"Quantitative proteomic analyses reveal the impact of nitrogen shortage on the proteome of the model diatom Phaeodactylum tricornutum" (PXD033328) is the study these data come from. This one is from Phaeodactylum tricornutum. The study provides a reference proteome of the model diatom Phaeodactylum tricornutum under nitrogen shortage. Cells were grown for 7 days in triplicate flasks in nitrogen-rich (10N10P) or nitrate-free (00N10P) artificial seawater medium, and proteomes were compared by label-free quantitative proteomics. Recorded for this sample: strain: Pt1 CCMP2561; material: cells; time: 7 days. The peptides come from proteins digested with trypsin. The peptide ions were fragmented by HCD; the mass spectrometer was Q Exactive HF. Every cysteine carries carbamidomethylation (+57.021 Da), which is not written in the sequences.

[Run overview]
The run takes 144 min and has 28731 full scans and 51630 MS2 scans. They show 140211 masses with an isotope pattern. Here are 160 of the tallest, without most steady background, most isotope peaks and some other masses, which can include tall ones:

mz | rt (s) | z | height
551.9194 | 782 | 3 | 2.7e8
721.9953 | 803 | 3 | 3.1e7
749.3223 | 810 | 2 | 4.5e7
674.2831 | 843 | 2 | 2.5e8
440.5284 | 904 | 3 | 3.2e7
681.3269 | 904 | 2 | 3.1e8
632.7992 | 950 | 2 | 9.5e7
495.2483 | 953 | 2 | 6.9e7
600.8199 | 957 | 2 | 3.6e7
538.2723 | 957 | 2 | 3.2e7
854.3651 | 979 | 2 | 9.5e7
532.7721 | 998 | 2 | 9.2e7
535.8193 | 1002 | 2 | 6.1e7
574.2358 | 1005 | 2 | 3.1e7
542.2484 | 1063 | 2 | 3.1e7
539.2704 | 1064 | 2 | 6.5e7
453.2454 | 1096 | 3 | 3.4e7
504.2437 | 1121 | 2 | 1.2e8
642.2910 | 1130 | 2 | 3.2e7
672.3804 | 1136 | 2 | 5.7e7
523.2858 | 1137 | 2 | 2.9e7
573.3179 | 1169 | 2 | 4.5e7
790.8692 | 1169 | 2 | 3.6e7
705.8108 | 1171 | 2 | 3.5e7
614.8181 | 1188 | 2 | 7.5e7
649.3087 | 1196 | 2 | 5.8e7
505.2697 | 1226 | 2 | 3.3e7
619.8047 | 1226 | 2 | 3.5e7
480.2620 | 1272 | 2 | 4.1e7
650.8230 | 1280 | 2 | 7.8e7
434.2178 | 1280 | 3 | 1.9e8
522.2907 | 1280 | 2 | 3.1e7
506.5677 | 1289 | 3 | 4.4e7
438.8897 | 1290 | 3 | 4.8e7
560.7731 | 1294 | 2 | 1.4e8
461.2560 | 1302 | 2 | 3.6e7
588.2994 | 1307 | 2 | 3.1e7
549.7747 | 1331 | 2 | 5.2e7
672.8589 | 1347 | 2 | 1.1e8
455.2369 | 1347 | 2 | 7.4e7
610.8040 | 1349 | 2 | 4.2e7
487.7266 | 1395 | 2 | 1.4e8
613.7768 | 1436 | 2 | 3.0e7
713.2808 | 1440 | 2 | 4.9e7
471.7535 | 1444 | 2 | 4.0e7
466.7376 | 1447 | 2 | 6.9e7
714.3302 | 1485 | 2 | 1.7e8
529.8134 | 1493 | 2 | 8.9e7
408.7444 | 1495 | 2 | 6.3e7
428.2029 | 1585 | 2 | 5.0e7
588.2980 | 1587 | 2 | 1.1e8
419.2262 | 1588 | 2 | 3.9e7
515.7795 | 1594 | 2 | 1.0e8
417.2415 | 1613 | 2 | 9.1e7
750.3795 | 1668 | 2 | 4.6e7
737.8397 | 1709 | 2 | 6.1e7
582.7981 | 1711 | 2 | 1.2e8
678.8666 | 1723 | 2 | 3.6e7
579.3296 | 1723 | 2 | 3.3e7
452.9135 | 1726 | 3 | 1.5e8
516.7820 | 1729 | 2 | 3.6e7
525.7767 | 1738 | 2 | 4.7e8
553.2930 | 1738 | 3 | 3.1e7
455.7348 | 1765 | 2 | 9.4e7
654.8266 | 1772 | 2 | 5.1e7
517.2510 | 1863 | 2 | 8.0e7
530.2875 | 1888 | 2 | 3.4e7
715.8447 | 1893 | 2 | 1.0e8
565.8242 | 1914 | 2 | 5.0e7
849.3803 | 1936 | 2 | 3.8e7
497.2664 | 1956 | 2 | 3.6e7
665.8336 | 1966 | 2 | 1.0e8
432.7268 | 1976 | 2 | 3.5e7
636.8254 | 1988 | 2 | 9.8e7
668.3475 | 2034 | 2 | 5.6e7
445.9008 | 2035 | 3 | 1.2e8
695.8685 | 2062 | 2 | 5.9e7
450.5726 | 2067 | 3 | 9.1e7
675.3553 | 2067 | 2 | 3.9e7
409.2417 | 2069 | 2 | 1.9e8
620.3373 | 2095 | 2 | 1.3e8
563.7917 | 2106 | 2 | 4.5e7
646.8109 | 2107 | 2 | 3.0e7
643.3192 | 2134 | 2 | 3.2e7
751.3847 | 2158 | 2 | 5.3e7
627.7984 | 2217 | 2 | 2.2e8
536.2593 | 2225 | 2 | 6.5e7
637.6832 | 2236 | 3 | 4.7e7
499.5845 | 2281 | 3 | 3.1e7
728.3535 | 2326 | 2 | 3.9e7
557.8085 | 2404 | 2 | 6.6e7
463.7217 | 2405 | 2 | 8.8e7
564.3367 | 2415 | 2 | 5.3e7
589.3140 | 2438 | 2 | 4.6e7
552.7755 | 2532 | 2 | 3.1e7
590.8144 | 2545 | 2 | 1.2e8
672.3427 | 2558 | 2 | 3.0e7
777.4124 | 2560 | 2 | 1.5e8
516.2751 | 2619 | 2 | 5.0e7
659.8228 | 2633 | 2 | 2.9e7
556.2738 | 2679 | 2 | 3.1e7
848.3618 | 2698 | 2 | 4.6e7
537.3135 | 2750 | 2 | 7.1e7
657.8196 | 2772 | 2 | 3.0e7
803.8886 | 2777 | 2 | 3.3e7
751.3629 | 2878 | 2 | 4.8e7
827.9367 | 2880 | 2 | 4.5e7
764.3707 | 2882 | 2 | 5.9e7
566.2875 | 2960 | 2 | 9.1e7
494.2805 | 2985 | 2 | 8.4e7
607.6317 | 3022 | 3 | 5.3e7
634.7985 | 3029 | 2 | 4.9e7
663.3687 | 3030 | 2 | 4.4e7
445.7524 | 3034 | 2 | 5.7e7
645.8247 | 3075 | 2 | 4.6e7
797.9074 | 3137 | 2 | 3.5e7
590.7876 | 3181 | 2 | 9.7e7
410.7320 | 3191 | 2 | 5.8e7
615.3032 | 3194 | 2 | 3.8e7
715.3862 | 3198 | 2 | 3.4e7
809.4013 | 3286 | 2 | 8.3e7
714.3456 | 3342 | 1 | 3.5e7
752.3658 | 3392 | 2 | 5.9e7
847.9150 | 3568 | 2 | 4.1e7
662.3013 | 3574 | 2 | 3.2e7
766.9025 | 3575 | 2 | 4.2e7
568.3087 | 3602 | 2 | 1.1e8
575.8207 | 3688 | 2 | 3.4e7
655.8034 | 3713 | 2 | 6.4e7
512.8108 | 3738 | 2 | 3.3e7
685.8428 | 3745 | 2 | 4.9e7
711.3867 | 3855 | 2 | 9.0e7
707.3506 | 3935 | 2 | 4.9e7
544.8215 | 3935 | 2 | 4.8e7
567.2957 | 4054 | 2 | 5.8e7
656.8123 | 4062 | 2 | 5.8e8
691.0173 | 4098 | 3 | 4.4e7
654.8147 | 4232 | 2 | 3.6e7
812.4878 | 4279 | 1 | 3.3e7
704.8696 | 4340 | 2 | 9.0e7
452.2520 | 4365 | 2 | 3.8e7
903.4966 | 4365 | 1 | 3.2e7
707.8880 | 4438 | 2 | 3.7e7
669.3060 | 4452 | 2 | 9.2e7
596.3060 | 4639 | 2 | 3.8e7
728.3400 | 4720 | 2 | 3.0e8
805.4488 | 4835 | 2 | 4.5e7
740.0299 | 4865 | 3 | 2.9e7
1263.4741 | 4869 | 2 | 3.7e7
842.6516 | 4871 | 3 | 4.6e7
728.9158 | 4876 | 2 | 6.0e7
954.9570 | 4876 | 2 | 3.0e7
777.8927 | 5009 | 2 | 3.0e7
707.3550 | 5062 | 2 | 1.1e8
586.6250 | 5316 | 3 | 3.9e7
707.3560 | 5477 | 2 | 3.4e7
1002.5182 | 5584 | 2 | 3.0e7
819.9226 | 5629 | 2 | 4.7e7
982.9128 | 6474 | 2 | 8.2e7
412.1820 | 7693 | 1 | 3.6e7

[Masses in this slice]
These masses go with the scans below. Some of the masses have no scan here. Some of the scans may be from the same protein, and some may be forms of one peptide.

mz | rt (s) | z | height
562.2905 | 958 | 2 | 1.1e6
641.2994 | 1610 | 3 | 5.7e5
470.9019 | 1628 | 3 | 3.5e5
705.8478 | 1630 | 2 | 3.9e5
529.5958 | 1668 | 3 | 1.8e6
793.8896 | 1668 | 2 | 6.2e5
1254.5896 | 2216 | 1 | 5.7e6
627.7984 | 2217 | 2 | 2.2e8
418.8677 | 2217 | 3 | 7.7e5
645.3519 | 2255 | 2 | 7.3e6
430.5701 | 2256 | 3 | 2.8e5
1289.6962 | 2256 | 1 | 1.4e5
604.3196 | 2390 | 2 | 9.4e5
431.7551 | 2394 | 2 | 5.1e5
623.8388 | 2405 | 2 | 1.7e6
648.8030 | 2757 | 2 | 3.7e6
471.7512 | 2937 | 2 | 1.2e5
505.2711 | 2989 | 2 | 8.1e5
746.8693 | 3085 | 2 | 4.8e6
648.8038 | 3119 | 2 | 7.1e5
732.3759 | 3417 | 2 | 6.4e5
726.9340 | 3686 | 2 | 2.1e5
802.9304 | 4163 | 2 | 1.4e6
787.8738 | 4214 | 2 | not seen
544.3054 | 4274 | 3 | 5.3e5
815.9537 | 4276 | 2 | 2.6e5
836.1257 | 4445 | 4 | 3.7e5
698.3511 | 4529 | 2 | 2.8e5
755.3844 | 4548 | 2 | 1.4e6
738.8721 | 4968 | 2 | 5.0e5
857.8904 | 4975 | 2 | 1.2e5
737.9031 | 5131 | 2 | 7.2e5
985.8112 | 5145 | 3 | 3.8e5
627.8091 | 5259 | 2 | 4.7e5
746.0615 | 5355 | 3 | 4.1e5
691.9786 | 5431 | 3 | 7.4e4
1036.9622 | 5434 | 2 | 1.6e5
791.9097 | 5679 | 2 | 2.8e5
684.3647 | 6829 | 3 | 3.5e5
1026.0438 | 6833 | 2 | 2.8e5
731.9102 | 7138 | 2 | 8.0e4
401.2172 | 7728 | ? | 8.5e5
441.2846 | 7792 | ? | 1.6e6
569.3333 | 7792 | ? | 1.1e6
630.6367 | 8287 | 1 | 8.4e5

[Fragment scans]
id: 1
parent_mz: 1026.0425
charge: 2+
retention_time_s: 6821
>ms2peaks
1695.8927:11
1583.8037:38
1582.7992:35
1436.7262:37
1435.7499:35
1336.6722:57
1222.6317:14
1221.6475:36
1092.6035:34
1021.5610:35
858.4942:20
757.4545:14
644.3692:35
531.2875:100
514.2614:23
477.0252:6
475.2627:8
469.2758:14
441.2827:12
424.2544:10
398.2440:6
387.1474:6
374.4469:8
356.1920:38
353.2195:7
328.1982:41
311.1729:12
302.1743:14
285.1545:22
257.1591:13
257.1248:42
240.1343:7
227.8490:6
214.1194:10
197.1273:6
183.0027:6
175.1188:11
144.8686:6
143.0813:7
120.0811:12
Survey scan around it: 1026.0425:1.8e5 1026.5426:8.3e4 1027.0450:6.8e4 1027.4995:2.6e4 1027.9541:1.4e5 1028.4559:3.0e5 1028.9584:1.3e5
Matched peaks: 175.12 [y1], 531.29 [y5], 644.37 [y6], 757.45 [y7], 1021.56 [y9], 1092.60 [y10], 1221.65 [y11], 1336.67 [y12], 1435.75 [y13], 1582.80 [y14], 1695.89 [y15], 143.08 [b2], 257.12 [b4], 356.19 [b5], 469.28 [b6], 514.26 [y5-NH3], 328.20 [a5], 441.28 [a6], 214.12 [int GGV], 285.15 [int AGGV], 120.08 [Imm-F], 1583.80 [y14 isotope]
First choice: AAGGVLFVDEAYTLLPSTAR, probability 99%

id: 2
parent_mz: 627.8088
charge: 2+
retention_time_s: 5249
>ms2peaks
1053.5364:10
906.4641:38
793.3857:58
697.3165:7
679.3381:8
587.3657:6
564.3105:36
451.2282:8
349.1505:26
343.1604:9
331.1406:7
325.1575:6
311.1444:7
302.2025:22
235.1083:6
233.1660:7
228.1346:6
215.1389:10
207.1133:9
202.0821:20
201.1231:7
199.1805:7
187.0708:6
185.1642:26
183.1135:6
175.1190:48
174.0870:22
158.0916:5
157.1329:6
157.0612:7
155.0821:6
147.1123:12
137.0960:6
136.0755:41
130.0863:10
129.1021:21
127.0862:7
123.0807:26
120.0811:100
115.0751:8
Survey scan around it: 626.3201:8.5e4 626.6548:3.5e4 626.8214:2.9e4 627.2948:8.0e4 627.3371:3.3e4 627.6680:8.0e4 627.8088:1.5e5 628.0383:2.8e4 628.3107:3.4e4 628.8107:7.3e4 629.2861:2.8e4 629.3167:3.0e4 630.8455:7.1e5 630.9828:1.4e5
Matched peaks: 175.12 [y1], 451.23 [y3], 564.31 [y4], 679.34 [y5], 793.39 [y6], 906.46 [y7], 1053.54 [y8], 202.08 [b2], 349.15 [b3], 158.09 [y1-NH3], 331.14 [b3-H2O], 174.09 [a2], 207.11 [int SF-CO], 228.13 [int IN], 235.11 [int SF], 343.16 [int IND], 120.08 [Imm-F]
First choice: NSFINDIFER, probability 99%

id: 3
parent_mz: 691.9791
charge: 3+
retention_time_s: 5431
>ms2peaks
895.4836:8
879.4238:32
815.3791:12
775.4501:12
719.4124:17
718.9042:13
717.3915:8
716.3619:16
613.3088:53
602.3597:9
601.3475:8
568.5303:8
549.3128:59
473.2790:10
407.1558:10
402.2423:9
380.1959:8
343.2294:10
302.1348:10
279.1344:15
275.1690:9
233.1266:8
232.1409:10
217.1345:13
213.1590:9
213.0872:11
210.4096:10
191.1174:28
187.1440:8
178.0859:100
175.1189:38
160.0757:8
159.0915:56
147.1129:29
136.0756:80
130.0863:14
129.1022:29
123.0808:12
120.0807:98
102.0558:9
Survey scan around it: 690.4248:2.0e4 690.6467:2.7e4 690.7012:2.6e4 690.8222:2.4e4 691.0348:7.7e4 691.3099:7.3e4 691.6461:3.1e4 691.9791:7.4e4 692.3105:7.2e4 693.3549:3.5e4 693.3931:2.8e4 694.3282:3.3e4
Matched peaks: 175.12 [y1], 232.14 [y2], 402.24 [y4], 473.28 [y5], 716.36 [y7], 879.42 [y8], 191.12 [a2], 302.13 [int TAE], 407.16 [int YDQ], 120.08 [Imm-F], 136.08 [Imm-Y], 159.09 [Imm-W]
First choice: AFDTAEADWWYDQAAVGR via the M+2 peak, probability 90%

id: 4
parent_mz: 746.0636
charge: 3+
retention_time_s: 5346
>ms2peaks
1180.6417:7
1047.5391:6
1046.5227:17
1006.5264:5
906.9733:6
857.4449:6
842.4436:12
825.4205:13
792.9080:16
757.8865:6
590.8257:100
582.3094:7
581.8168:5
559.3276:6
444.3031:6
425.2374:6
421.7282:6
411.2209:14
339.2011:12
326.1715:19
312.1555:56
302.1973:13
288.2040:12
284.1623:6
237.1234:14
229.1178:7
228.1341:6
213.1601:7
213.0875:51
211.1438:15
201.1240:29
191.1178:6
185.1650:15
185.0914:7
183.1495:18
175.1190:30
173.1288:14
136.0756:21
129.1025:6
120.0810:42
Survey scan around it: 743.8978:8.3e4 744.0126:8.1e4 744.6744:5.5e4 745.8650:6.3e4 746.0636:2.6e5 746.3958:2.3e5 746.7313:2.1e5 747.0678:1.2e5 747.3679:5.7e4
Matched peaks: 175.12 [y1], 444.30 [y3], 559.33 [y4], 842.44 [y7], 421.73 [y7 2+], 1180.64 [y10], 590.83 [y10 2+], 792.91 [y14 2+], 211.14 [b2], 326.17 [b3], 425.24 [b4], 825.42 [y7-NH3], 581.82 [y10-H2O 2+], 582.31 [y10-NH3 2+], 183.15 [a2], 185.09 [int PD-CO], 201.12 [int DL-CO], 213.09 [int PD], 228.13 [int VQ], 229.12 [int DL], 312.16 [int PDV], 339.20 [int PIQ], 411.22 [int PDVV], 120.08 [Imm-F]
First choice: IPDVVQAFADPIQPADDLRR, probability 90%

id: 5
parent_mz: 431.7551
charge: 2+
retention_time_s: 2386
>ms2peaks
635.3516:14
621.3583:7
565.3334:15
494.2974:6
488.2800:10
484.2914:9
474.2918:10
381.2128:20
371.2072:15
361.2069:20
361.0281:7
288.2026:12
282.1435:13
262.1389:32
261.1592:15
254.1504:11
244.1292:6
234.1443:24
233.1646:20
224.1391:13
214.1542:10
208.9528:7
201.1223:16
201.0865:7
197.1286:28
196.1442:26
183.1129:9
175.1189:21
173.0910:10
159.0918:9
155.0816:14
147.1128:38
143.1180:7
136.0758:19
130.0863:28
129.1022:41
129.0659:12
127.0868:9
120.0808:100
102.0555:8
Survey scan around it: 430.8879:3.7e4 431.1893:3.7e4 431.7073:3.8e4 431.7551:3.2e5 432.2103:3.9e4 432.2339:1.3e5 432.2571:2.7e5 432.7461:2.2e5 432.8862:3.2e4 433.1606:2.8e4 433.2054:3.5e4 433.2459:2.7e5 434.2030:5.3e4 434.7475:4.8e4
Matched peaks: 147.11 [y1], 262.14 [y2], 361.21 [y3], 474.29 [y4], 621.36 [y5], 129.10 [y1-H2O], 130.09 [y1-NH3], 244.13 [y2-H2O], 224.14 [b2-H2O], 371.21 [b3-H2O], 484.29 [b4-H2O], 214.15 [a2], 233.16 [int IF-CO], 261.16 [int IF], 120.08 [Imm-F]
First choice: QIFIVDK, probability 99%

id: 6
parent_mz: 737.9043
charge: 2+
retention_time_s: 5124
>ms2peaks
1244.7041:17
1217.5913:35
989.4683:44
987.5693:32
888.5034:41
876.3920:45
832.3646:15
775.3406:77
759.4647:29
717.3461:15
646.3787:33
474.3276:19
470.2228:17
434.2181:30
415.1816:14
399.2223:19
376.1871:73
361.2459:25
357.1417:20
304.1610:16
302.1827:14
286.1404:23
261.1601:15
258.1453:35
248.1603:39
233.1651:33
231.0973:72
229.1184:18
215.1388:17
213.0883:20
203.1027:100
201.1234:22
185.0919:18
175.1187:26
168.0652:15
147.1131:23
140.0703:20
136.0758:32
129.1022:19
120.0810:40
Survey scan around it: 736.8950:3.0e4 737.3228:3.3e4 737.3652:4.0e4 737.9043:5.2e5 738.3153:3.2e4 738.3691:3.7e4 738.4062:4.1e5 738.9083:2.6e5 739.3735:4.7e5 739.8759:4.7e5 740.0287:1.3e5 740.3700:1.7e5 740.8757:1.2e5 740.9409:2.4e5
Matched peaks: 147.11 [y1], 248.16 [y2], 361.25 [y3], 474.33 [y4], 646.38 [y6], 759.46 [y7], 888.50 [y8], 987.57 [y9], 1244.70 [y12], 231.10 [b2], 129.10 [y1-H2O], 213.09 [b2-H2O], 357.14 [b4-H2O], 470.22 [b5-H2O], 203.10 [a2], 258.15 [int SGL], 286.14 [int IGD], 399.22 [int GLVE], 415.18 [int EIGD]
First choice: TESGLVEIGDIITK, probability 99%

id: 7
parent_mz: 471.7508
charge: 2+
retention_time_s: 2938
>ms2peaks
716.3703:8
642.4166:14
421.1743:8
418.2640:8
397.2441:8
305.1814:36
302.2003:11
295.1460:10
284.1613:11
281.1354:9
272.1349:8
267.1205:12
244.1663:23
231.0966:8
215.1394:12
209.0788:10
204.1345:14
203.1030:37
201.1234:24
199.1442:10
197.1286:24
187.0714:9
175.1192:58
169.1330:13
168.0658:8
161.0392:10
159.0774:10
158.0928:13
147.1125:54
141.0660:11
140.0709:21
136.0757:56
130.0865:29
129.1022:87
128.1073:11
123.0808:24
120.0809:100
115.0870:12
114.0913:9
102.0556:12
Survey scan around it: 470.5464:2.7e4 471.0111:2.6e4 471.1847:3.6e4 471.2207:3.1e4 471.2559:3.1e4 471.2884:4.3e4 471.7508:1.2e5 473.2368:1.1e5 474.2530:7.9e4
Matched peaks: 147.11 [y1], 204.13 [y2], 305.18 [y3], 418.26 [y4], 231.10 [b2], 129.10 [y1-H2O], 130.09 [y1-NH3], 201.12 [y4-NH3 2+], 203.10 [a2], 102.06 [Imm-E], 120.08 [Imm-F]
First choice: TEFFITGK, probability 85%

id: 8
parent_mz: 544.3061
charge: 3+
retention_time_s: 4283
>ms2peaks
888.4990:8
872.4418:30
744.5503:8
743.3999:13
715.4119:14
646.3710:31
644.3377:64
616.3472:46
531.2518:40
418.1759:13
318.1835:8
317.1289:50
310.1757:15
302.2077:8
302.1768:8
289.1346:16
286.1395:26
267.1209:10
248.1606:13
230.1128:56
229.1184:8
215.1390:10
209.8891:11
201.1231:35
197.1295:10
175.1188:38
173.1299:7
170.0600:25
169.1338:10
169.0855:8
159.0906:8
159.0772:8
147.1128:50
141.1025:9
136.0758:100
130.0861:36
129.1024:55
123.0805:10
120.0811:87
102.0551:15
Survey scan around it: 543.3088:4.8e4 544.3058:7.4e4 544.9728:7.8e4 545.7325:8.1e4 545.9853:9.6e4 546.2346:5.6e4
Against scan 6, this peptide measures about 156.10 Da heavier. Shared peaks include that scan's y1, y2, y6 and y8.
Matched peaks: 147.11 [y1], 248.16 [y2], 646.37 [y6], 888.50 [y8], 531.25 [b5], 644.34 [b6], 743.40 [b7], 872.44 [b8], 129.10 [y1-H2O], 130.09 [y1-NH3], 715.41 [a7], 286.14 [int IGD], 102.06 [Imm-E]
First choice: RTESGLVEIGDIITK, probability 99%

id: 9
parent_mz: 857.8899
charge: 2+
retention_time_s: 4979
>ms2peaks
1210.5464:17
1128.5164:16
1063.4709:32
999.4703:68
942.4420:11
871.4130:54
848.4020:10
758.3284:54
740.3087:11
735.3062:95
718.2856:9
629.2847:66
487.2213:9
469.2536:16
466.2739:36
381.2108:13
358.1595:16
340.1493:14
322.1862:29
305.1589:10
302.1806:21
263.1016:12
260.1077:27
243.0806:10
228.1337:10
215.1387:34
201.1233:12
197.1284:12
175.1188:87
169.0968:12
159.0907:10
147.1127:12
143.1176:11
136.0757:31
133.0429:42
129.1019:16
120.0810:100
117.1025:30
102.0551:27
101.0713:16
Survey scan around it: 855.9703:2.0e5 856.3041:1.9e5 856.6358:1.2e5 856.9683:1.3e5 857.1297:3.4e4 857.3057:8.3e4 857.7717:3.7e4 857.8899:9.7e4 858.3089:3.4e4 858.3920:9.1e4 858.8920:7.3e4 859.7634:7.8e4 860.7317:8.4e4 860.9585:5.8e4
Matched peaks: 175.12 [y1], 735.31 [y6], 1063.47 [y9], 1210.55 [y10], 358.16 [b3], 718.29 [y6-NH3], 340.15 [b3-H2O], 487.22 [b4-H2O], 102.06 [a1], 215.14 [a2], 263.10 [int DF], 101.07 [Imm-Q], 120.08 [Imm-F], 133.04 [Imm-C(cam)]
First choice: ELDFFSQIPSSCER, probability 90%

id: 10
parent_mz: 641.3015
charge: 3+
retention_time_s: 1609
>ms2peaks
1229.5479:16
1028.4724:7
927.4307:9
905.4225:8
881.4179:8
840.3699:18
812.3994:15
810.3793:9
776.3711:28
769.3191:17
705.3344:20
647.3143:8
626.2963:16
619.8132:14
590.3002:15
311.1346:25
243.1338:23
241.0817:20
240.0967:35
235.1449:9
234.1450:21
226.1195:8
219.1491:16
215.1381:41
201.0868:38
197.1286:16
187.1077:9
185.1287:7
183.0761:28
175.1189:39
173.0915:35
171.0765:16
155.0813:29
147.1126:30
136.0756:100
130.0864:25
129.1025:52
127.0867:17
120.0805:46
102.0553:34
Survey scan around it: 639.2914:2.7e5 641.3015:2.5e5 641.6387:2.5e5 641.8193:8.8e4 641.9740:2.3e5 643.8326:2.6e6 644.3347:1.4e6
Matched peaks: 175.12 [y1], 626.30 [y5], 812.40 [y7], 927.43 [y8], 1028.47 [y9], 1229.55 [y11], 243.13 [b2], 102.06 [a1], 215.14 [a2], 136.08 [Imm-Y]
First choice: ELSTYVSNTDSVEHANR, probability 90%

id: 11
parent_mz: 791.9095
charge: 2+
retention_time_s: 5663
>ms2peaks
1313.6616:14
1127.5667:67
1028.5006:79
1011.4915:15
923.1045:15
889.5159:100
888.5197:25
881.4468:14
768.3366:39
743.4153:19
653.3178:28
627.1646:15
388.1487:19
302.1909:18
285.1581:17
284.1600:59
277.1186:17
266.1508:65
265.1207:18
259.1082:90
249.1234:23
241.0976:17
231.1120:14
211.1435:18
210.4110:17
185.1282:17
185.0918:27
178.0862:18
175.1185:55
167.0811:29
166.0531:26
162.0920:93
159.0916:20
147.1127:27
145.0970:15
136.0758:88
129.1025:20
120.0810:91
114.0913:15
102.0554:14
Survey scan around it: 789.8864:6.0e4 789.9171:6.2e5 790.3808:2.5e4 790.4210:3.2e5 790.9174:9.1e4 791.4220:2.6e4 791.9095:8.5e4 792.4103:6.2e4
Matched peaks: 175.12 [y1], 653.32 [y5], 881.45 [y7], 1028.50 [y8], 1127.57 [y9], 1313.66 [y11], 1011.49 [y8-NH3], 145.10 [a2], 266.15 [int PSV-H2O], 284.16 [int PSV], 102.06 [Imm-E], 120.08 [Imm-F]
First choice: TAPSVVFIDTFTER, probability 90%

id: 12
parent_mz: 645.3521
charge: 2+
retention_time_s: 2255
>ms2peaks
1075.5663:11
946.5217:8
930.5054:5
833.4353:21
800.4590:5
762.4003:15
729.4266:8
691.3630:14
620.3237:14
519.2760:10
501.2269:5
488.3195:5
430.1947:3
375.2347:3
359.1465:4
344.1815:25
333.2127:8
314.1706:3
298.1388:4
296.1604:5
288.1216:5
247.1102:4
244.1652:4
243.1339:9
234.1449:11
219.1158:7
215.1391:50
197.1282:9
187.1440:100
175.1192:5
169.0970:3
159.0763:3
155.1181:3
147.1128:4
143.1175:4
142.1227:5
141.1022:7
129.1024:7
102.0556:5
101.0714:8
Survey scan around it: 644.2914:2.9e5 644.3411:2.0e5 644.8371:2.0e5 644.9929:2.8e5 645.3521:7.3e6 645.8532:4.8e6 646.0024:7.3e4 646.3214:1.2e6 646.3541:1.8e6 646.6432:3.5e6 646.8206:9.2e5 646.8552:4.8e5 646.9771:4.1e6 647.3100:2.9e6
Matched peaks: 147.11 [y1], 234.14 [y2], 333.21 [y3], 519.28 [y5], 620.32 [y6], 691.36 [y7], 762.40 [y8], 833.44 [y9], 946.52 [y10], 1075.57 [y11], 215.14 [b2], 344.18 [b3], 129.10 [y1-H2O], 197.13 [b2-H2O], 187.14 [a2], 159.08 [int TG], 243.13 [int IE], 288.12 [int TGE], 296.16 [int EIA-H2O], 314.17 [int EIA], 102.06 [Imm-E]
First choice: TIEIAAATGEVSK, probability 99%

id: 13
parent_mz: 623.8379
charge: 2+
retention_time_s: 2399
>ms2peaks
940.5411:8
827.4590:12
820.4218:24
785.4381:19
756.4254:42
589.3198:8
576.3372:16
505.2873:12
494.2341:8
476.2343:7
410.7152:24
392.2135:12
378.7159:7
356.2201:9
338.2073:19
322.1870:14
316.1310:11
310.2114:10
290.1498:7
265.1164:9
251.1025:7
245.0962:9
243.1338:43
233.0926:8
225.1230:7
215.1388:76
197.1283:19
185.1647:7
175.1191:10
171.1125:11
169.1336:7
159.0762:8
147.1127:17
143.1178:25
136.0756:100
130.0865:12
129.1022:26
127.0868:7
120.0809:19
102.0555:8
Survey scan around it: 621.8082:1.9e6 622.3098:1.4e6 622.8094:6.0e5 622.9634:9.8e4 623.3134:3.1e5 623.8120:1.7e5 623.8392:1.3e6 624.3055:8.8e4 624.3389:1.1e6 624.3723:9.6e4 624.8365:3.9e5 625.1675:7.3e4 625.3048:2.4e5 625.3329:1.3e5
Matched peaks: 147.11 [y1], 392.21 [y4], 576.34 [y6], 820.42 [y8], 410.72 [y8 2+], 243.13 [b2], 356.22 [b3], 129.10 [y1-H2O], 130.09 [y1-NH3], 756.43 [y8-CH4SO], 378.72 [y8-CH4SO 2+], 827.46 [y9-CH4SO], 940.54 [y10-CH4SO], 225.12 [b2-H2O], 338.21 [b3-H2O], 102.06 [a1], 215.14 [a2], 316.13 [int APM[Oxidation]]
First choice: EILAPM[Oxidation]ALGTSK, probability 99%

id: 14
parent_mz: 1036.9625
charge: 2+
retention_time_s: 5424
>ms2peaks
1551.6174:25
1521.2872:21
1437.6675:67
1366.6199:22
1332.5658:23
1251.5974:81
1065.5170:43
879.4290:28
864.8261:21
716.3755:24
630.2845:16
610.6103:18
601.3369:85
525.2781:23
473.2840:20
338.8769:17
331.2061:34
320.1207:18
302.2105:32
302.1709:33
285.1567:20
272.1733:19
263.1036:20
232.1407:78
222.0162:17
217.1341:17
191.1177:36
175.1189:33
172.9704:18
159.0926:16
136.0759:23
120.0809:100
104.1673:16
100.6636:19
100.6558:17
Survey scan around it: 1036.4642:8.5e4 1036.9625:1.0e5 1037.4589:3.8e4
Matched peaks: 175.12 [y1], 232.14 [y2], 331.21 [y3], 473.28 [y5], 601.34 [y6], 716.38 [y7], 879.43 [y8], 1065.52 [y9], 1251.60 [y10], 1366.62 [y11], 1437.67 [y12], 191.12 [a2], 263.10 [int FD], 120.08 [Imm-F], 136.08 [Imm-Y], 159.09 [Imm-W]
First choice: AFDTAEADWWYDQAAVGR via the M+1 peak, probability 99%

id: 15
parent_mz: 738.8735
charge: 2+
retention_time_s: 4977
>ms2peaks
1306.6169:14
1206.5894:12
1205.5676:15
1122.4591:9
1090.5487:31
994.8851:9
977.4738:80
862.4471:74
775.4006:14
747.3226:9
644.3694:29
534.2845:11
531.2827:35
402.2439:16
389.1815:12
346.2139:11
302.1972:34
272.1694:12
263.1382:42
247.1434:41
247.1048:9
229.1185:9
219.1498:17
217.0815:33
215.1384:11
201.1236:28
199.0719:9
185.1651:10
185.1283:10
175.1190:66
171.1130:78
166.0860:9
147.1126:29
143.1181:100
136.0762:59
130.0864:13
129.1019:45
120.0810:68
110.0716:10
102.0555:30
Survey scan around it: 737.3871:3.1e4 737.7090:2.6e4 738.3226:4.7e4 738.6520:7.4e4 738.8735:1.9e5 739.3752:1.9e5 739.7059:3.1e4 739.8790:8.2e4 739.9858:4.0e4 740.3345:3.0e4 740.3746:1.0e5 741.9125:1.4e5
Matched peaks: 175.12 [y1], 402.24 [y3], 531.28 [y4], 644.37 [y5], 775.40 [y6], 862.45 [y7], 977.47 [y8], 1090.55 [y9], 1205.57 [y10], 1306.62 [y11], 171.11 [b2], 143.12 [a2], 199.07 [int TD-H2O], 201.12 [int VT], 217.08 [int TD], 229.12 [int DL], 102.06 [Imm-E]
First choice: AVTDLDSMLEQVR, probability 99%

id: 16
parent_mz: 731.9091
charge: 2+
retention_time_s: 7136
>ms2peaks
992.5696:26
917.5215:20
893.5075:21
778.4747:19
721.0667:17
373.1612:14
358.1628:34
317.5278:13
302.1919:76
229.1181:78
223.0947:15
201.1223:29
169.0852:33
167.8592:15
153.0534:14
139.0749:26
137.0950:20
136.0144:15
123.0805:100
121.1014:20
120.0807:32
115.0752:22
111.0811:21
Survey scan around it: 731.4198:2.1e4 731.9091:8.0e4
Matched peaks: 778.47 [y6], 893.51 [y7], 992.57 [y8], 229.12 [b2], 358.16 [b3], 201.12 [a2]
First choice: VEELVDLLTYIR, probability 90%

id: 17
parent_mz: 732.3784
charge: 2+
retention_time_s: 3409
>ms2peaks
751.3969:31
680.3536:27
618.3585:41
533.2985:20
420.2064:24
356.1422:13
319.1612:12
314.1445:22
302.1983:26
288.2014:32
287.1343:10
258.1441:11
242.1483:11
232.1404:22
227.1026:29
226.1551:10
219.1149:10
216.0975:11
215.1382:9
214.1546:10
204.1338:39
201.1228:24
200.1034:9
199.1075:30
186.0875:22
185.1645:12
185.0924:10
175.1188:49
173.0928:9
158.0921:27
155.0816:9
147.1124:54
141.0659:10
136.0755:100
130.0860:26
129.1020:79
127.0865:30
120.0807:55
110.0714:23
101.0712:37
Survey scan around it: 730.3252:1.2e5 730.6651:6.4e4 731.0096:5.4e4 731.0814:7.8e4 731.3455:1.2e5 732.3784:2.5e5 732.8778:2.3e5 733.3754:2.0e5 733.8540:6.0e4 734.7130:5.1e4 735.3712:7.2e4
Matched peaks: 147.11 [y1], 204.13 [y2], 319.16 [y3], 420.21 [y4], 533.30 [y5], 680.35 [y6], 751.40 [y7], 186.09 [b2], 314.14 [b3], 129.10 [y1-H2O], 130.09 [y1-NH3], 158.09 [a2], 287.13 [int AQS], 101.07 [Imm-Q], 120.08 [Imm-F]
First choice: NAQSAQIAFLTDGK, probability 99%

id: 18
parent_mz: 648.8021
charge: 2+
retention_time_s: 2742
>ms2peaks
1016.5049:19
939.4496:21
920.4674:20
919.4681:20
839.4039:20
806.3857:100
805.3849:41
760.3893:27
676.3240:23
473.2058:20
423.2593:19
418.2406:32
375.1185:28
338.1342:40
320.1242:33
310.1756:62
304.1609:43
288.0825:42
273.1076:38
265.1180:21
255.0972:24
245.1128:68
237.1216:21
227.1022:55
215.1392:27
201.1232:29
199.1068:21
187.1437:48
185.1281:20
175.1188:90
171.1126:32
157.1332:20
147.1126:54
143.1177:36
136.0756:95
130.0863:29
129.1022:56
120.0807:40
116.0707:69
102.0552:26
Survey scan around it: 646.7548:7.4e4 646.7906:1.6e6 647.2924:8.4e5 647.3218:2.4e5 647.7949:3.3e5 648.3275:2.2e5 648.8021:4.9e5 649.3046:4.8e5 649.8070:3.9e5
Matched peaks: 147.11 [y1], 310.18 [y2], 423.26 [y3], 760.39 [y6], 273.11 [b2], 129.10 [y1-H2O], 130.09 [y1-NH3], 255.10 [b2-H2O], 116.07 [a1], 245.11 [a2], 320.12 [int YSS-H2O], 338.13 [int YSS], 102.06 [Imm-E], 136.08 [Imm-Y]
First choice: [Acetyl]-TETYSSYIYK, probability 85%

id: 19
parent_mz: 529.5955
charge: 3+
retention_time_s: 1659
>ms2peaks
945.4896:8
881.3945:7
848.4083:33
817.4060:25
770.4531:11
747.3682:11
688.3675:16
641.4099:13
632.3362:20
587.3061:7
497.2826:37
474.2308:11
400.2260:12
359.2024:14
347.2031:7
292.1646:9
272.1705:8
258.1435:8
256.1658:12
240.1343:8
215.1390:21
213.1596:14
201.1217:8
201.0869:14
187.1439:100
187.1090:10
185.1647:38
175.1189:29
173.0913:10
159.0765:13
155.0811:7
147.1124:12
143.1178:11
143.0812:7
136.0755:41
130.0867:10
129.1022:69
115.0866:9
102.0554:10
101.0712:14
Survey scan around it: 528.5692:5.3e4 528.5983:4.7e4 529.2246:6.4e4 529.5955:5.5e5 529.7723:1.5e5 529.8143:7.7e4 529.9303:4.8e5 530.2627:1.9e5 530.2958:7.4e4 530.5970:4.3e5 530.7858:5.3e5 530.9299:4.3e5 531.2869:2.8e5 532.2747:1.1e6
Matched peaks: 175.12 [y1], 881.39 [y7], 215.14 [b2], 359.20 [y3-CH4SO], 474.23 [y4-CH4SO], 688.37 [b6-H2O], 817.41 [b7-H2O], 187.14 [a2], 102.06 [Imm-E], 136.08 [Imm-Y]
First choice: TLEAYKETIDTM[Oxidation]R, probability 90%

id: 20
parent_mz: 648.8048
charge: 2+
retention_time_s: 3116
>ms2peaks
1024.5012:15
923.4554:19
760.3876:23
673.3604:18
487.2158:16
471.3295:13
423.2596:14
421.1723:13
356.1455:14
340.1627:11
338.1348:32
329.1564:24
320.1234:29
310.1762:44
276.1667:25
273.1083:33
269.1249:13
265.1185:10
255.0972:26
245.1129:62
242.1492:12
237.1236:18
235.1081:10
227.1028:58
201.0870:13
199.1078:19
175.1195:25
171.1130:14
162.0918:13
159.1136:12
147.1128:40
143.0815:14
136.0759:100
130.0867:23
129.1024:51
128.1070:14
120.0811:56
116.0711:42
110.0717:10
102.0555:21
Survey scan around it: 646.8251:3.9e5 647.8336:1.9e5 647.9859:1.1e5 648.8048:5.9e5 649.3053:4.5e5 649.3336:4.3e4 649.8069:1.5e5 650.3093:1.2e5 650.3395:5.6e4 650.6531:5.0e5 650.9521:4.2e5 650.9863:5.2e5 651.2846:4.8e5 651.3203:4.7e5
The same precursor as scan 18, but 6 min later. Recurring here: scan 18's b2, y1, y2, y3 and y6.
Matched peaks: 147.11 [y1], 310.18 [y2], 423.26 [y3], 673.36 [y5], 760.39 [y6], 923.46 [y7], 1024.50 [y8], 273.11 [b2], 129.10 [y1-H2O], 130.09 [y1-NH3], 255.10 [b2-H2O], 356.15 [b3-H2O], 116.07 [a1], 245.11 [a2], 237.12 [int TY-CO], 265.12 [int TY], 320.12 [int YSS-H2O], 338.13 [int YSS], 102.06 [Imm-E], 136.08 [Imm-Y]
First choice: [Acetyl]-TETYSSYIYK, probability 85%

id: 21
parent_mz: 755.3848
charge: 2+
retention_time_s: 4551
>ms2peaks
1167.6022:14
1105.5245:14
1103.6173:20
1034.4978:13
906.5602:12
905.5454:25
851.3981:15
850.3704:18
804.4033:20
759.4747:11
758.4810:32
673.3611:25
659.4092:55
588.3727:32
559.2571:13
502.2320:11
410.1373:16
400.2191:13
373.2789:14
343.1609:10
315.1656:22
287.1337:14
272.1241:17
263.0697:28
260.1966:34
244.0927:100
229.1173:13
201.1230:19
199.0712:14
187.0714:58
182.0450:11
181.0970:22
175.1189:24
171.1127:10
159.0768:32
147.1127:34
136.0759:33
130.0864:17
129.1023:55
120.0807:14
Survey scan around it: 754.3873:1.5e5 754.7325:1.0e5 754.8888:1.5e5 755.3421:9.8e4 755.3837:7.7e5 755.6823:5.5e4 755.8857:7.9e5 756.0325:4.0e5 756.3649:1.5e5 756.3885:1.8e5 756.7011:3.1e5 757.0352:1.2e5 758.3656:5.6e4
Matched peaks: 147.11 [y1], 260.20 [y2], 373.28 [y3], 588.37 [y6], 659.41 [y7], 758.48 [y8], 905.55 [y9], 1167.60 [y11], 187.07 [b2], 244.09 [b3], 343.16 [b4], 129.10 [y1-H2O], 130.09 [y1-NH3], 159.08 [a2], 315.17 [a4], 171.11 [int VA], 263.07 [int DM[Oxidation]], 272.12 [int GVD], 287.13 [int AGSA], 410.14 [int DM[Oxidation]F], 120.08 [Imm-F]
First choice: DAGVDM[Oxidation]FVAGSAILK, probability 99%
Probably co-isolated: M[Oxidation]PSAVGYQPTLATEMGALQER [z=3] - 175.12 [y1], 502.23 [b5], 559.26 [b6], 673.36 [y6], 804.40 [y7], 850.37 [b8], 1034.50 [y9], 1105.52 [y10]

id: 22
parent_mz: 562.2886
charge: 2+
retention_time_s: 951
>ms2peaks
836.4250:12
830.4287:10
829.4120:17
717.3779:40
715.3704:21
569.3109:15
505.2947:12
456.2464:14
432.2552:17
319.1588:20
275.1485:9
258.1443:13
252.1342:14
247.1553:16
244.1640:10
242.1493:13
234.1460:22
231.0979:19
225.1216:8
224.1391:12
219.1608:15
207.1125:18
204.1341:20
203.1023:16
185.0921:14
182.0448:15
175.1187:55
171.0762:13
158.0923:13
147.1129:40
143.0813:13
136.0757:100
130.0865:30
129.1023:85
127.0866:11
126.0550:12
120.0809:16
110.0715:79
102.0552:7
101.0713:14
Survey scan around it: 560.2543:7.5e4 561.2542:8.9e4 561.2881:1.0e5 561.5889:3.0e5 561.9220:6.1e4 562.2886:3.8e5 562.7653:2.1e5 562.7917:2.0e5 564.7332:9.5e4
Matched peaks: 147.11 [y1], 234.15 [y2], 505.29 [y5], 717.38 [y7], 171.08 [b1], 129.10 [y1-H2O], 130.09 [y1-NH3], 836.43 [y8-H2O], 252.13 [b2-H2O], 143.08 [a1], 242.15 [a2], 258.14 [int GIS], 101.07 [Imm-Q], 110.07 [Imm-H]
First choice: [Acetyl]-QVHPDTGISK, probability 85%

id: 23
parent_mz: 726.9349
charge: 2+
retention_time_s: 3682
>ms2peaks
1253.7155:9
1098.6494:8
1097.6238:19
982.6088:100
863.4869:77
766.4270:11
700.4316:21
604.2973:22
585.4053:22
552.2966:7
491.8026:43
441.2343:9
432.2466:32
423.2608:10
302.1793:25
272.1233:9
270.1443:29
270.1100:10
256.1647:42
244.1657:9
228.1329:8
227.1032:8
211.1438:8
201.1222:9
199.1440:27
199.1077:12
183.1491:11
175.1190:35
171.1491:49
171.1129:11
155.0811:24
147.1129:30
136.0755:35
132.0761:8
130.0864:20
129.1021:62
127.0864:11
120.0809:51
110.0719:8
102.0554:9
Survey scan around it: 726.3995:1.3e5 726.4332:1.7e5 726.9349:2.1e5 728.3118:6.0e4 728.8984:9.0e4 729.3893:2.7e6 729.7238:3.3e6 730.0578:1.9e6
Matched peaks: 175.12 [y1], 585.41 [y5], 700.43 [y6], 982.61 [y9], 491.80 [y9 2+], 1097.62 [y10], 1253.72 [y12], 199.14 [b2], 256.16 [b3], 171.15 [a2], 272.12 [int GVD]
First choice: VVGVDPGKDIAILR via the M+1 peak, probability 99%

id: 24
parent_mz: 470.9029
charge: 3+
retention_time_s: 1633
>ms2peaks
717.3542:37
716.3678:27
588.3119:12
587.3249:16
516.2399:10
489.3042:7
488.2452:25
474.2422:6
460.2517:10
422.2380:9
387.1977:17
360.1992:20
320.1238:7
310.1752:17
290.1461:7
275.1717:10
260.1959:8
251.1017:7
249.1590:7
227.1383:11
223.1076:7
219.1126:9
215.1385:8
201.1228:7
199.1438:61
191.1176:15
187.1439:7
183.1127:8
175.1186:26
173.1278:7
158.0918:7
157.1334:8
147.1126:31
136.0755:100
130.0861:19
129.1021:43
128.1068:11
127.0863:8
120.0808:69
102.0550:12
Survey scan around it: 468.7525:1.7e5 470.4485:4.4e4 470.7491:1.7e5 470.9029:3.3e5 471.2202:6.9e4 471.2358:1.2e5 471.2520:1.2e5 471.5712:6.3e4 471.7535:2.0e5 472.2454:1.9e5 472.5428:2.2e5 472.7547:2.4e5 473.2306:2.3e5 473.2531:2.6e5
Against scan 20, the neutral mass is about 114.09 Da heavier. Shared peaks include scan 20's y1 and y2. Moved by the same mass: that scan's b2 to 387.20 (b3 here).
Matched peaks: 147.11 [y1], 310.18 [y2], 387.20 [b3], 488.25 [b4], 129.10 [y1-H2O], 130.09 [y1-NH3], 460.25 [a4], 102.06 [Imm-E], 136.08 [Imm-Y]
First choice: RTETYSSYIYK, probability 90%

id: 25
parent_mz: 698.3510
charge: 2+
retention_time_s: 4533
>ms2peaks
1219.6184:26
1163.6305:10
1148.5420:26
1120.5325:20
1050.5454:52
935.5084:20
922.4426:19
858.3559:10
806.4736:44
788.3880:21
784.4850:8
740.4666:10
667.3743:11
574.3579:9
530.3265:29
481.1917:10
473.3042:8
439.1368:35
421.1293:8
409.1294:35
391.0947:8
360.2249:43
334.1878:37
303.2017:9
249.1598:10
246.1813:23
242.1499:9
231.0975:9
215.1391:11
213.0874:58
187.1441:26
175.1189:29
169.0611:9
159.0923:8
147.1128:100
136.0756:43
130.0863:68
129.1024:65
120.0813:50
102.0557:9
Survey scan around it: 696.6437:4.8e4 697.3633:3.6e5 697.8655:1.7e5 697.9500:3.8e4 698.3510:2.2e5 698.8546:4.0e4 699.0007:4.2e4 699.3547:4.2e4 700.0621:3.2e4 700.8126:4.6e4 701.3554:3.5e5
Matched peaks: 147.11 [y1], 935.51 [y8], 1050.55 [y9], 1163.63 [y10], 231.10 [b2], 129.10 [y1-H2O], 130.09 [y1-NH3], 213.09 [b2-H2O], 102.06 [a1]
First choice: ETIDTM[Oxidation]RAELAK via the M+2 peak, probability 40%

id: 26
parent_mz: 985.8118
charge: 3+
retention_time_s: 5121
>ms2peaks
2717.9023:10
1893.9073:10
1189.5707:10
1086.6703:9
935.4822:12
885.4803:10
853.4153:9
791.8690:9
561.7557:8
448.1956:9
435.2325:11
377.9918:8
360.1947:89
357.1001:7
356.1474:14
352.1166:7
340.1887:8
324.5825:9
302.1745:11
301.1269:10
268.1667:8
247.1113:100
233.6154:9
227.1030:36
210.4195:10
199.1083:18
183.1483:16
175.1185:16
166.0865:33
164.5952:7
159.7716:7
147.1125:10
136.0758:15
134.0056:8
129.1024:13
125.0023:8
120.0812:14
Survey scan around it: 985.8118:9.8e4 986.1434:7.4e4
Matched peaks: no ion series assigned
First choice: no reliable match

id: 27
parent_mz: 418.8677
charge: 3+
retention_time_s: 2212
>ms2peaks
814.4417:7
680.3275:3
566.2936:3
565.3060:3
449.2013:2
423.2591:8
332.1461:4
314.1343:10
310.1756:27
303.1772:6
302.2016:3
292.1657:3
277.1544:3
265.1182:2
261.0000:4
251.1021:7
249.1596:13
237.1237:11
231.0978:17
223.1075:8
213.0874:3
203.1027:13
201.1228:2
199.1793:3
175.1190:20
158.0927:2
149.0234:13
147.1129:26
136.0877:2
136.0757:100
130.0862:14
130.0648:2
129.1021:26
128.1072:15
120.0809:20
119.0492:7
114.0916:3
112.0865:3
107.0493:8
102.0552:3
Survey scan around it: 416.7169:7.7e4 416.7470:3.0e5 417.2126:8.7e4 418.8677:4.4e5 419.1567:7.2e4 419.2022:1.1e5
Relative to scan 18, this peptide measures about 42.01 Da lighter. Recurring here: scan 18's y1, y2 and y3. Moved by the same mass: scan 18's b2 to 231.10.
Matched peaks: 147.11 [y1], 310.18 [y2], 423.26 [y3], 231.10 [b2], 332.15 [b3], 129.10 [y1-H2O], 130.09 [y1-NH3], 292.17 [y2-H2O], 213.09 [b2-H2O], 314.13 [b3-H2O], 203.10 [a2], 223.11 [int YS-CO], 237.12 [int TY-CO], 249.16 [int YI-CO], 251.10 [int YS], 265.12 [int TY], 277.15 [int YI], 102.06 [Imm-E], 136.08 [Imm-Y]
First choice: TETYSSYIYK, probability 99%

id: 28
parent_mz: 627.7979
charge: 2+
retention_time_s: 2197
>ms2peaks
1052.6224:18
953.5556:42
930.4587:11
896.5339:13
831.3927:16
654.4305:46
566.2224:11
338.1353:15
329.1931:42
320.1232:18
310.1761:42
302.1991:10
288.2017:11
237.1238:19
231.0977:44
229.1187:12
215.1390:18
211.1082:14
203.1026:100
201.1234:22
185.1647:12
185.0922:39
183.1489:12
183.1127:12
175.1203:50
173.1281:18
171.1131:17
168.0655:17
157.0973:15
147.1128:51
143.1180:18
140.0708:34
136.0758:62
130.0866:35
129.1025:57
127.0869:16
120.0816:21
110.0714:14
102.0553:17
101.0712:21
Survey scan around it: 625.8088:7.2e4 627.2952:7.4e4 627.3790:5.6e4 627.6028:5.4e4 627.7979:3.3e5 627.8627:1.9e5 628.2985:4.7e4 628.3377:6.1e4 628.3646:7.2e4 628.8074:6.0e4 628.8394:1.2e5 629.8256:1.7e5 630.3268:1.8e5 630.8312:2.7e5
The same neutral mass as scan 27, at another charge and at about the same time. The peaks in common include that scan's b2, y1 and y2.
Matched peaks: 147.11 [y1], 310.18 [y2], 231.10 [b2], 129.10 [y1-H2O], 130.09 [y1-NH3], 203.10 [a2], 320.12 [int YSS-H2O], 338.14 [int YSS], 102.06 [Imm-E], 136.08 [Imm-Y]
First choice: TETYSSYIYK, probability 90%

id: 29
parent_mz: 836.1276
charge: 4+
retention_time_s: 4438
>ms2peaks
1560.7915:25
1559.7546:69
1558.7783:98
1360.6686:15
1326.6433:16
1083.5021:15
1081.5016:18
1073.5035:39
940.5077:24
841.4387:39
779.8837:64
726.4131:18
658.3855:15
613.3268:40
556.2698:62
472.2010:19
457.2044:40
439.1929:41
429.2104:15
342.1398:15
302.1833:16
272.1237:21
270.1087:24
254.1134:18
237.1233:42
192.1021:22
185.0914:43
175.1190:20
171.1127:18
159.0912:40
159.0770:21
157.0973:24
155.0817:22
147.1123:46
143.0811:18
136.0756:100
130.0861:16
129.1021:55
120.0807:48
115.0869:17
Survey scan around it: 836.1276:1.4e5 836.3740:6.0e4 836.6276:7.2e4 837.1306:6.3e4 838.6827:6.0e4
Matched peaks: 147.11 [y1], 613.33 [y5], 726.41 [y6], 841.44 [y7], 940.51 [y8], 1360.67 [y12], 1558.78 [y14], 779.88 [y14 2+], 129.10 [y1-H2O], 130.09 [y1-NH3], 270.11 [b3-H2O], 254.11 [int SPS-H2O], 272.12 [int SPS], 457.20 [int PSSGGA], 472.20 [int PTTGD], 120.08 [Imm-F]
First choice: [Acetyl]-ASSM[Oxidation]SM[Oxidation]NETGASPSSGGAVPTTGDFVDLHELSK, probability 60%

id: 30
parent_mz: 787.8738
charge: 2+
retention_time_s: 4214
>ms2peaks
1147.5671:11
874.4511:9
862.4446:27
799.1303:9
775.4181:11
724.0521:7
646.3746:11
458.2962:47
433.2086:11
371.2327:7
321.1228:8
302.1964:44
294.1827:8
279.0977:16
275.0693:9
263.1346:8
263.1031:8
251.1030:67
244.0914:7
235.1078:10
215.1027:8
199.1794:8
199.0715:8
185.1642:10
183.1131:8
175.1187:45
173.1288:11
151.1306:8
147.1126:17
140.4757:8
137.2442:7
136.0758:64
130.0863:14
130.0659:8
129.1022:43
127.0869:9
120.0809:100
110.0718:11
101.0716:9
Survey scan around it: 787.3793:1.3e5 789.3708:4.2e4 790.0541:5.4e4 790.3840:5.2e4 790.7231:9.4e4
Matched peaks: 147.11 [y1], 458.30 [y4], 646.37 [y6], 775.42 [y7], 862.44 [y8], 279.10 [b2], 129.10 [y1-H2O], 130.09 [y1-NH3], 251.10 [a2], 235.11 [int FD-CO], 263.10 [int FD], 433.21 [int FDGL], 120.08 [Imm-F], 136.08 [Imm-Y]
First choice: DYFDGLSESTPTLK via the M+2 peak, probability 99%

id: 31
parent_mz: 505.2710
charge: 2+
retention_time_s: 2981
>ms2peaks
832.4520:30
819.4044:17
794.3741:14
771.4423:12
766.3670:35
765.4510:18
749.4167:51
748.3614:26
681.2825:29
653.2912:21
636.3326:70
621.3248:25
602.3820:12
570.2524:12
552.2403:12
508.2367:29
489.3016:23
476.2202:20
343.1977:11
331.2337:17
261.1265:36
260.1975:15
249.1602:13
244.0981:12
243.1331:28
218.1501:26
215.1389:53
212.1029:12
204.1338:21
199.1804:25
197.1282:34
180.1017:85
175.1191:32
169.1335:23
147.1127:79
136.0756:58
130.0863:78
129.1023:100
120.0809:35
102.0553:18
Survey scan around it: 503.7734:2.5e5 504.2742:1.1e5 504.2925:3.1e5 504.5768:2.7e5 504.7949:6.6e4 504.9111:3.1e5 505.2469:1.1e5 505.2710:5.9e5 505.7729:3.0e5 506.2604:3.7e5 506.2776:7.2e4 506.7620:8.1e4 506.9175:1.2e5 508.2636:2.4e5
Matched peaks: 147.11 [y1], 218.15 [y2], 331.23 [y3], 636.33 [y6], 749.42 [y7], 261.13 [b2], 129.10 [y1-H2O], 130.09 [y1-NH3], 832.45 [y8-CH4SO], 197.13 [b2-CH4SO]
First choice: LM[Oxidation]LPGELAK with a sodium ion in place of a proton (+21.982 Da); the site is not settled, probability 90%

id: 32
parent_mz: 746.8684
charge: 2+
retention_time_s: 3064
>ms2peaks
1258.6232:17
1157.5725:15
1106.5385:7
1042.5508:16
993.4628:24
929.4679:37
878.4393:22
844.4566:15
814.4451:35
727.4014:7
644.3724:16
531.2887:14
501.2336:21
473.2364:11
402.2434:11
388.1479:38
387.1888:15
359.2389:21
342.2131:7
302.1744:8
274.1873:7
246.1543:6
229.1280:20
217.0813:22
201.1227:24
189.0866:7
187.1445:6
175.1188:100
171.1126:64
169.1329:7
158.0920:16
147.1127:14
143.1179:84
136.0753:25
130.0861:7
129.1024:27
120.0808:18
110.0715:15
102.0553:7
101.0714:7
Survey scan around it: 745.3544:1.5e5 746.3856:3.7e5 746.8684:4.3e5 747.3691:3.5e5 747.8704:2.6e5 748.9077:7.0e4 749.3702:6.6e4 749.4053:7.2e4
Against scan 15, this peptide measures about 15.99 Da heavier. Recurring here: scan 15's b2, y1, y3, y4 and y5. Moved by the same mass: scan 15's y7 to 878.44, y8 to 993.46.
Matched peaks: 175.12 [y1], 274.19 [y2], 402.24 [y3], 531.29 [y4], 644.37 [y5], 878.44 [y7], 993.46 [y8], 171.11 [b2], 387.19 [b4], 158.09 [y1-NH3], 814.45 [y7-CH4SO], 929.47 [y8-CH4SO], 1042.55 [y9-CH4SO], 1157.57 [y10-CH4SO], 1258.62 [y11-CH4SO], 143.12 [a2], 189.09 [int TD-CO], 201.12 [int VT], 217.08 [int TD], 101.07 [Imm-Q], 102.06 [Imm-E]
First choice: AVTDLDSM[Oxidation]LEQVR, probability 99%

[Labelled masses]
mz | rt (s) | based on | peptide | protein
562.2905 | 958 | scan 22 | [Acetyl]-QVHPDTGISK | Histone H2B (A0A8J9X8R4)
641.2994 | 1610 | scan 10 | ELSTYVSNTDSVEHANR | Uncharacterized protein (B7FRI6)
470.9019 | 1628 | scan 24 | RTETYSSYIYK | Histone H2B (A0A8J9X8R4)
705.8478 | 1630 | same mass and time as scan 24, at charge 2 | RTETYSSYIYK | Histone H2B (A0A8J9X8R4)
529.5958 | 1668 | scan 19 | TLEAYKETIDTM[Oxidation]R | Rpe
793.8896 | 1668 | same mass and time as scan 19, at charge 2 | TLEAYKETIDTM[Oxidation]R | Rpe
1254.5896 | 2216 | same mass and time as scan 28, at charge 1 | TETYSSYIYK | Histone H2B (A0A8J9X8R4)
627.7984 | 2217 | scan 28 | TETYSSYIYK | Histone H2B (A0A8J9X8R4)
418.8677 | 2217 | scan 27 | TETYSSYIYK | Histone H2B (A0A8J9X8R4)
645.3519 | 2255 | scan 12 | TIEIAAATGEVSK | AAA+ ATPase domain-containing protein (B7FR99)
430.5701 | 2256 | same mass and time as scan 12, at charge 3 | TIEIAAATGEVSK | AAA+ ATPase domain-containing protein (B7FR99)
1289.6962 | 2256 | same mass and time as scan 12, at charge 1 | TIEIAAATGEVSK | AAA+ ATPase domain-containing protein (B7FR99)
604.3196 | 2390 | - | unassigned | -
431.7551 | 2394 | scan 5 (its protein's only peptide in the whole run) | QIFIVDK | Uncharacterized protein (A0A8J9S4T6) (rests on one peptide)
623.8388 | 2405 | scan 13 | EILAPM[Oxidation]ALGTSK | PDZ domain-containing protein (A0A8J9WZH8)
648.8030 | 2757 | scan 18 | [Acetyl]-TETYSSYIYK | Histone H2B (A0A8J9X8R4)
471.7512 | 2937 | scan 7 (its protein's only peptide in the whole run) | TEFFITGK | Reductase with NAD or NADP as acceptor (B7FUV6) (rests on one peptide)
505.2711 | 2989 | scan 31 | LM[Oxidation]LPGELAK and a sodium ion in place of a proton (+21.982 Da), position not fixed by the fragments | Histone H2B (A0A8J9X8R4)
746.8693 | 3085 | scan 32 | AVTDLDSM[Oxidation]LEQVR | AAA+ ATPase domain-containing protein (B7FR99)
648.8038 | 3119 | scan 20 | [Acetyl]-TETYSSYIYK | Histone H2B (A0A8J9X8R4)
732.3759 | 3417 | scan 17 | NAQSAQIAFLTDGK | PDZ domain-containing protein (A0A8J9WZH8)
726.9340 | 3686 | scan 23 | VVGVDPGKDIAILR via the M+1 peak | PDZ domain-containing protein (A0A8J9WZH8)
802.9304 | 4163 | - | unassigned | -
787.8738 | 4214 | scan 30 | DYFDGLSESTPTLK via the M+2 peak | Uncharacterized protein (B7FRI6)
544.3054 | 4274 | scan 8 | RTESGLVEIGDIITK | PDZ domain-containing protein (A0A8J9WZH8)
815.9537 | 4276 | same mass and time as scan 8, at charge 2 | RTESGLVEIGDIITK | PDZ domain-containing protein (A0A8J9WZH8)
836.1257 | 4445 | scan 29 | [Acetyl]-ASSM[Oxidation]SM[Oxidation]NETGASPSSGGAVPTTGDFVDLHELSK (uncertain) | AAA+ ATPase domain-containing protein (B7FR99), if the peptide is right
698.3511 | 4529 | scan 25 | ETIDTM[Oxidation]RAELAK via the M+2 peak (only a guess) | Rpe, if the peptide is right
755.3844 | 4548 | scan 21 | DAGVDM[Oxidation]FVAGSAILK | Rpe
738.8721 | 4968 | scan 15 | AVTDLDSMLEQVR | AAA+ ATPase domain-containing protein (B7FR99)
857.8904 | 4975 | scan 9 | ELDFFSQIPSSCER | Uncharacterized protein (B7FRI6)
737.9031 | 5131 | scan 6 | TESGLVEIGDIITK | PDZ domain-containing protein (A0A8J9WZH8)
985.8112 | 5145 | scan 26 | unassigned | -
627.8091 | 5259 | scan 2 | NSFINDIFER | Histone H2B (A0A8J9X8R4)
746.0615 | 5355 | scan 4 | IPDVVQAFADPIQPADDLRR | NADP-dependent oxidoreductase domain-containing protein (B7FT40)
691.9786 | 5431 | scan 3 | AFDTAEADWWYDQAAVGR via the M+2 peak | NADP-dependent oxidoreductase domain-containing protein (B7FT40)
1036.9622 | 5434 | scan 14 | AFDTAEADWWYDQAAVGR via the M+1 peak | NADP-dependent oxidoreductase domain-containing protein (B7FT40)
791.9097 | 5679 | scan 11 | TAPSVVFIDTFTER | PDZ domain-containing protein (A0A8J9WZH8)
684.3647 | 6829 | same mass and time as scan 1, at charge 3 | AAGGVLFVDEAYTLLPSTAR | AAA+ ATPase domain-containing protein (B7FR99)
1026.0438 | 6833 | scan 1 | AAGGVLFVDEAYTLLPSTAR | AAA+ ATPase domain-containing protein (B7FR99)
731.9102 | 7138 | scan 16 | VEELVDLLTYIR | NADP-dependent oxidoreductase domain-containing protein (B7FT40)
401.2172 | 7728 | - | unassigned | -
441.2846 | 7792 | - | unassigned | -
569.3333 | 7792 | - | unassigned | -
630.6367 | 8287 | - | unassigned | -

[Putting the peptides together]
- Scans 1, 12, 15 and 32: 3 peptides of AAA+ ATPase domain-containing protein (PHATRDRAFT_42434, B7FR99). These scans cover residues 151-163, 219-231 and 296-315 of its 484 residues. Scan 29 may belong here too.
- Scans 2, 18, 20, 22, 24, 27, 28 and 31: 5 peptides of Histone H2B (PTTT1_LOCUS53514, A0A8J9X8R4). These scans cover residues 25-35, 39-48, 55-64 and 92-100 of its 116 residues.
- Scans 3, 4, 14 and 16: 3 peptides of NADP-dependent oxidoreductase domain-containing protein (PHATRDRAFT_43684, B7FT40). These scans cover residues 60-77, 221-232 and 247-266 of its 330 residues.
- Scans 6, 8, 11, 13, 17 and 23: 6 peptides of PDZ domain-containing protein (PTTT1_LOCUS6723, A0A8J9WZH8). These scans cover residues 93-106, 142-155, 195-208, 214-225 and 376-390 of its 466 residues.
- Scans 9, 10 and 30: 3 peptides of Uncharacterized protein (PHATRDRAFT_42505, B7FRI6). These scans cover residues 404-420, 445-458 and 1049-1062 of its 1198 residues.
- Scans 19 and 21: 2 peptides of Ribulose-phosphate 3-epimerase (Rpe, B7FRG3). These scans cover residues 225-239 and 243-255 of its 260 residues. Scan 25 may belong here too.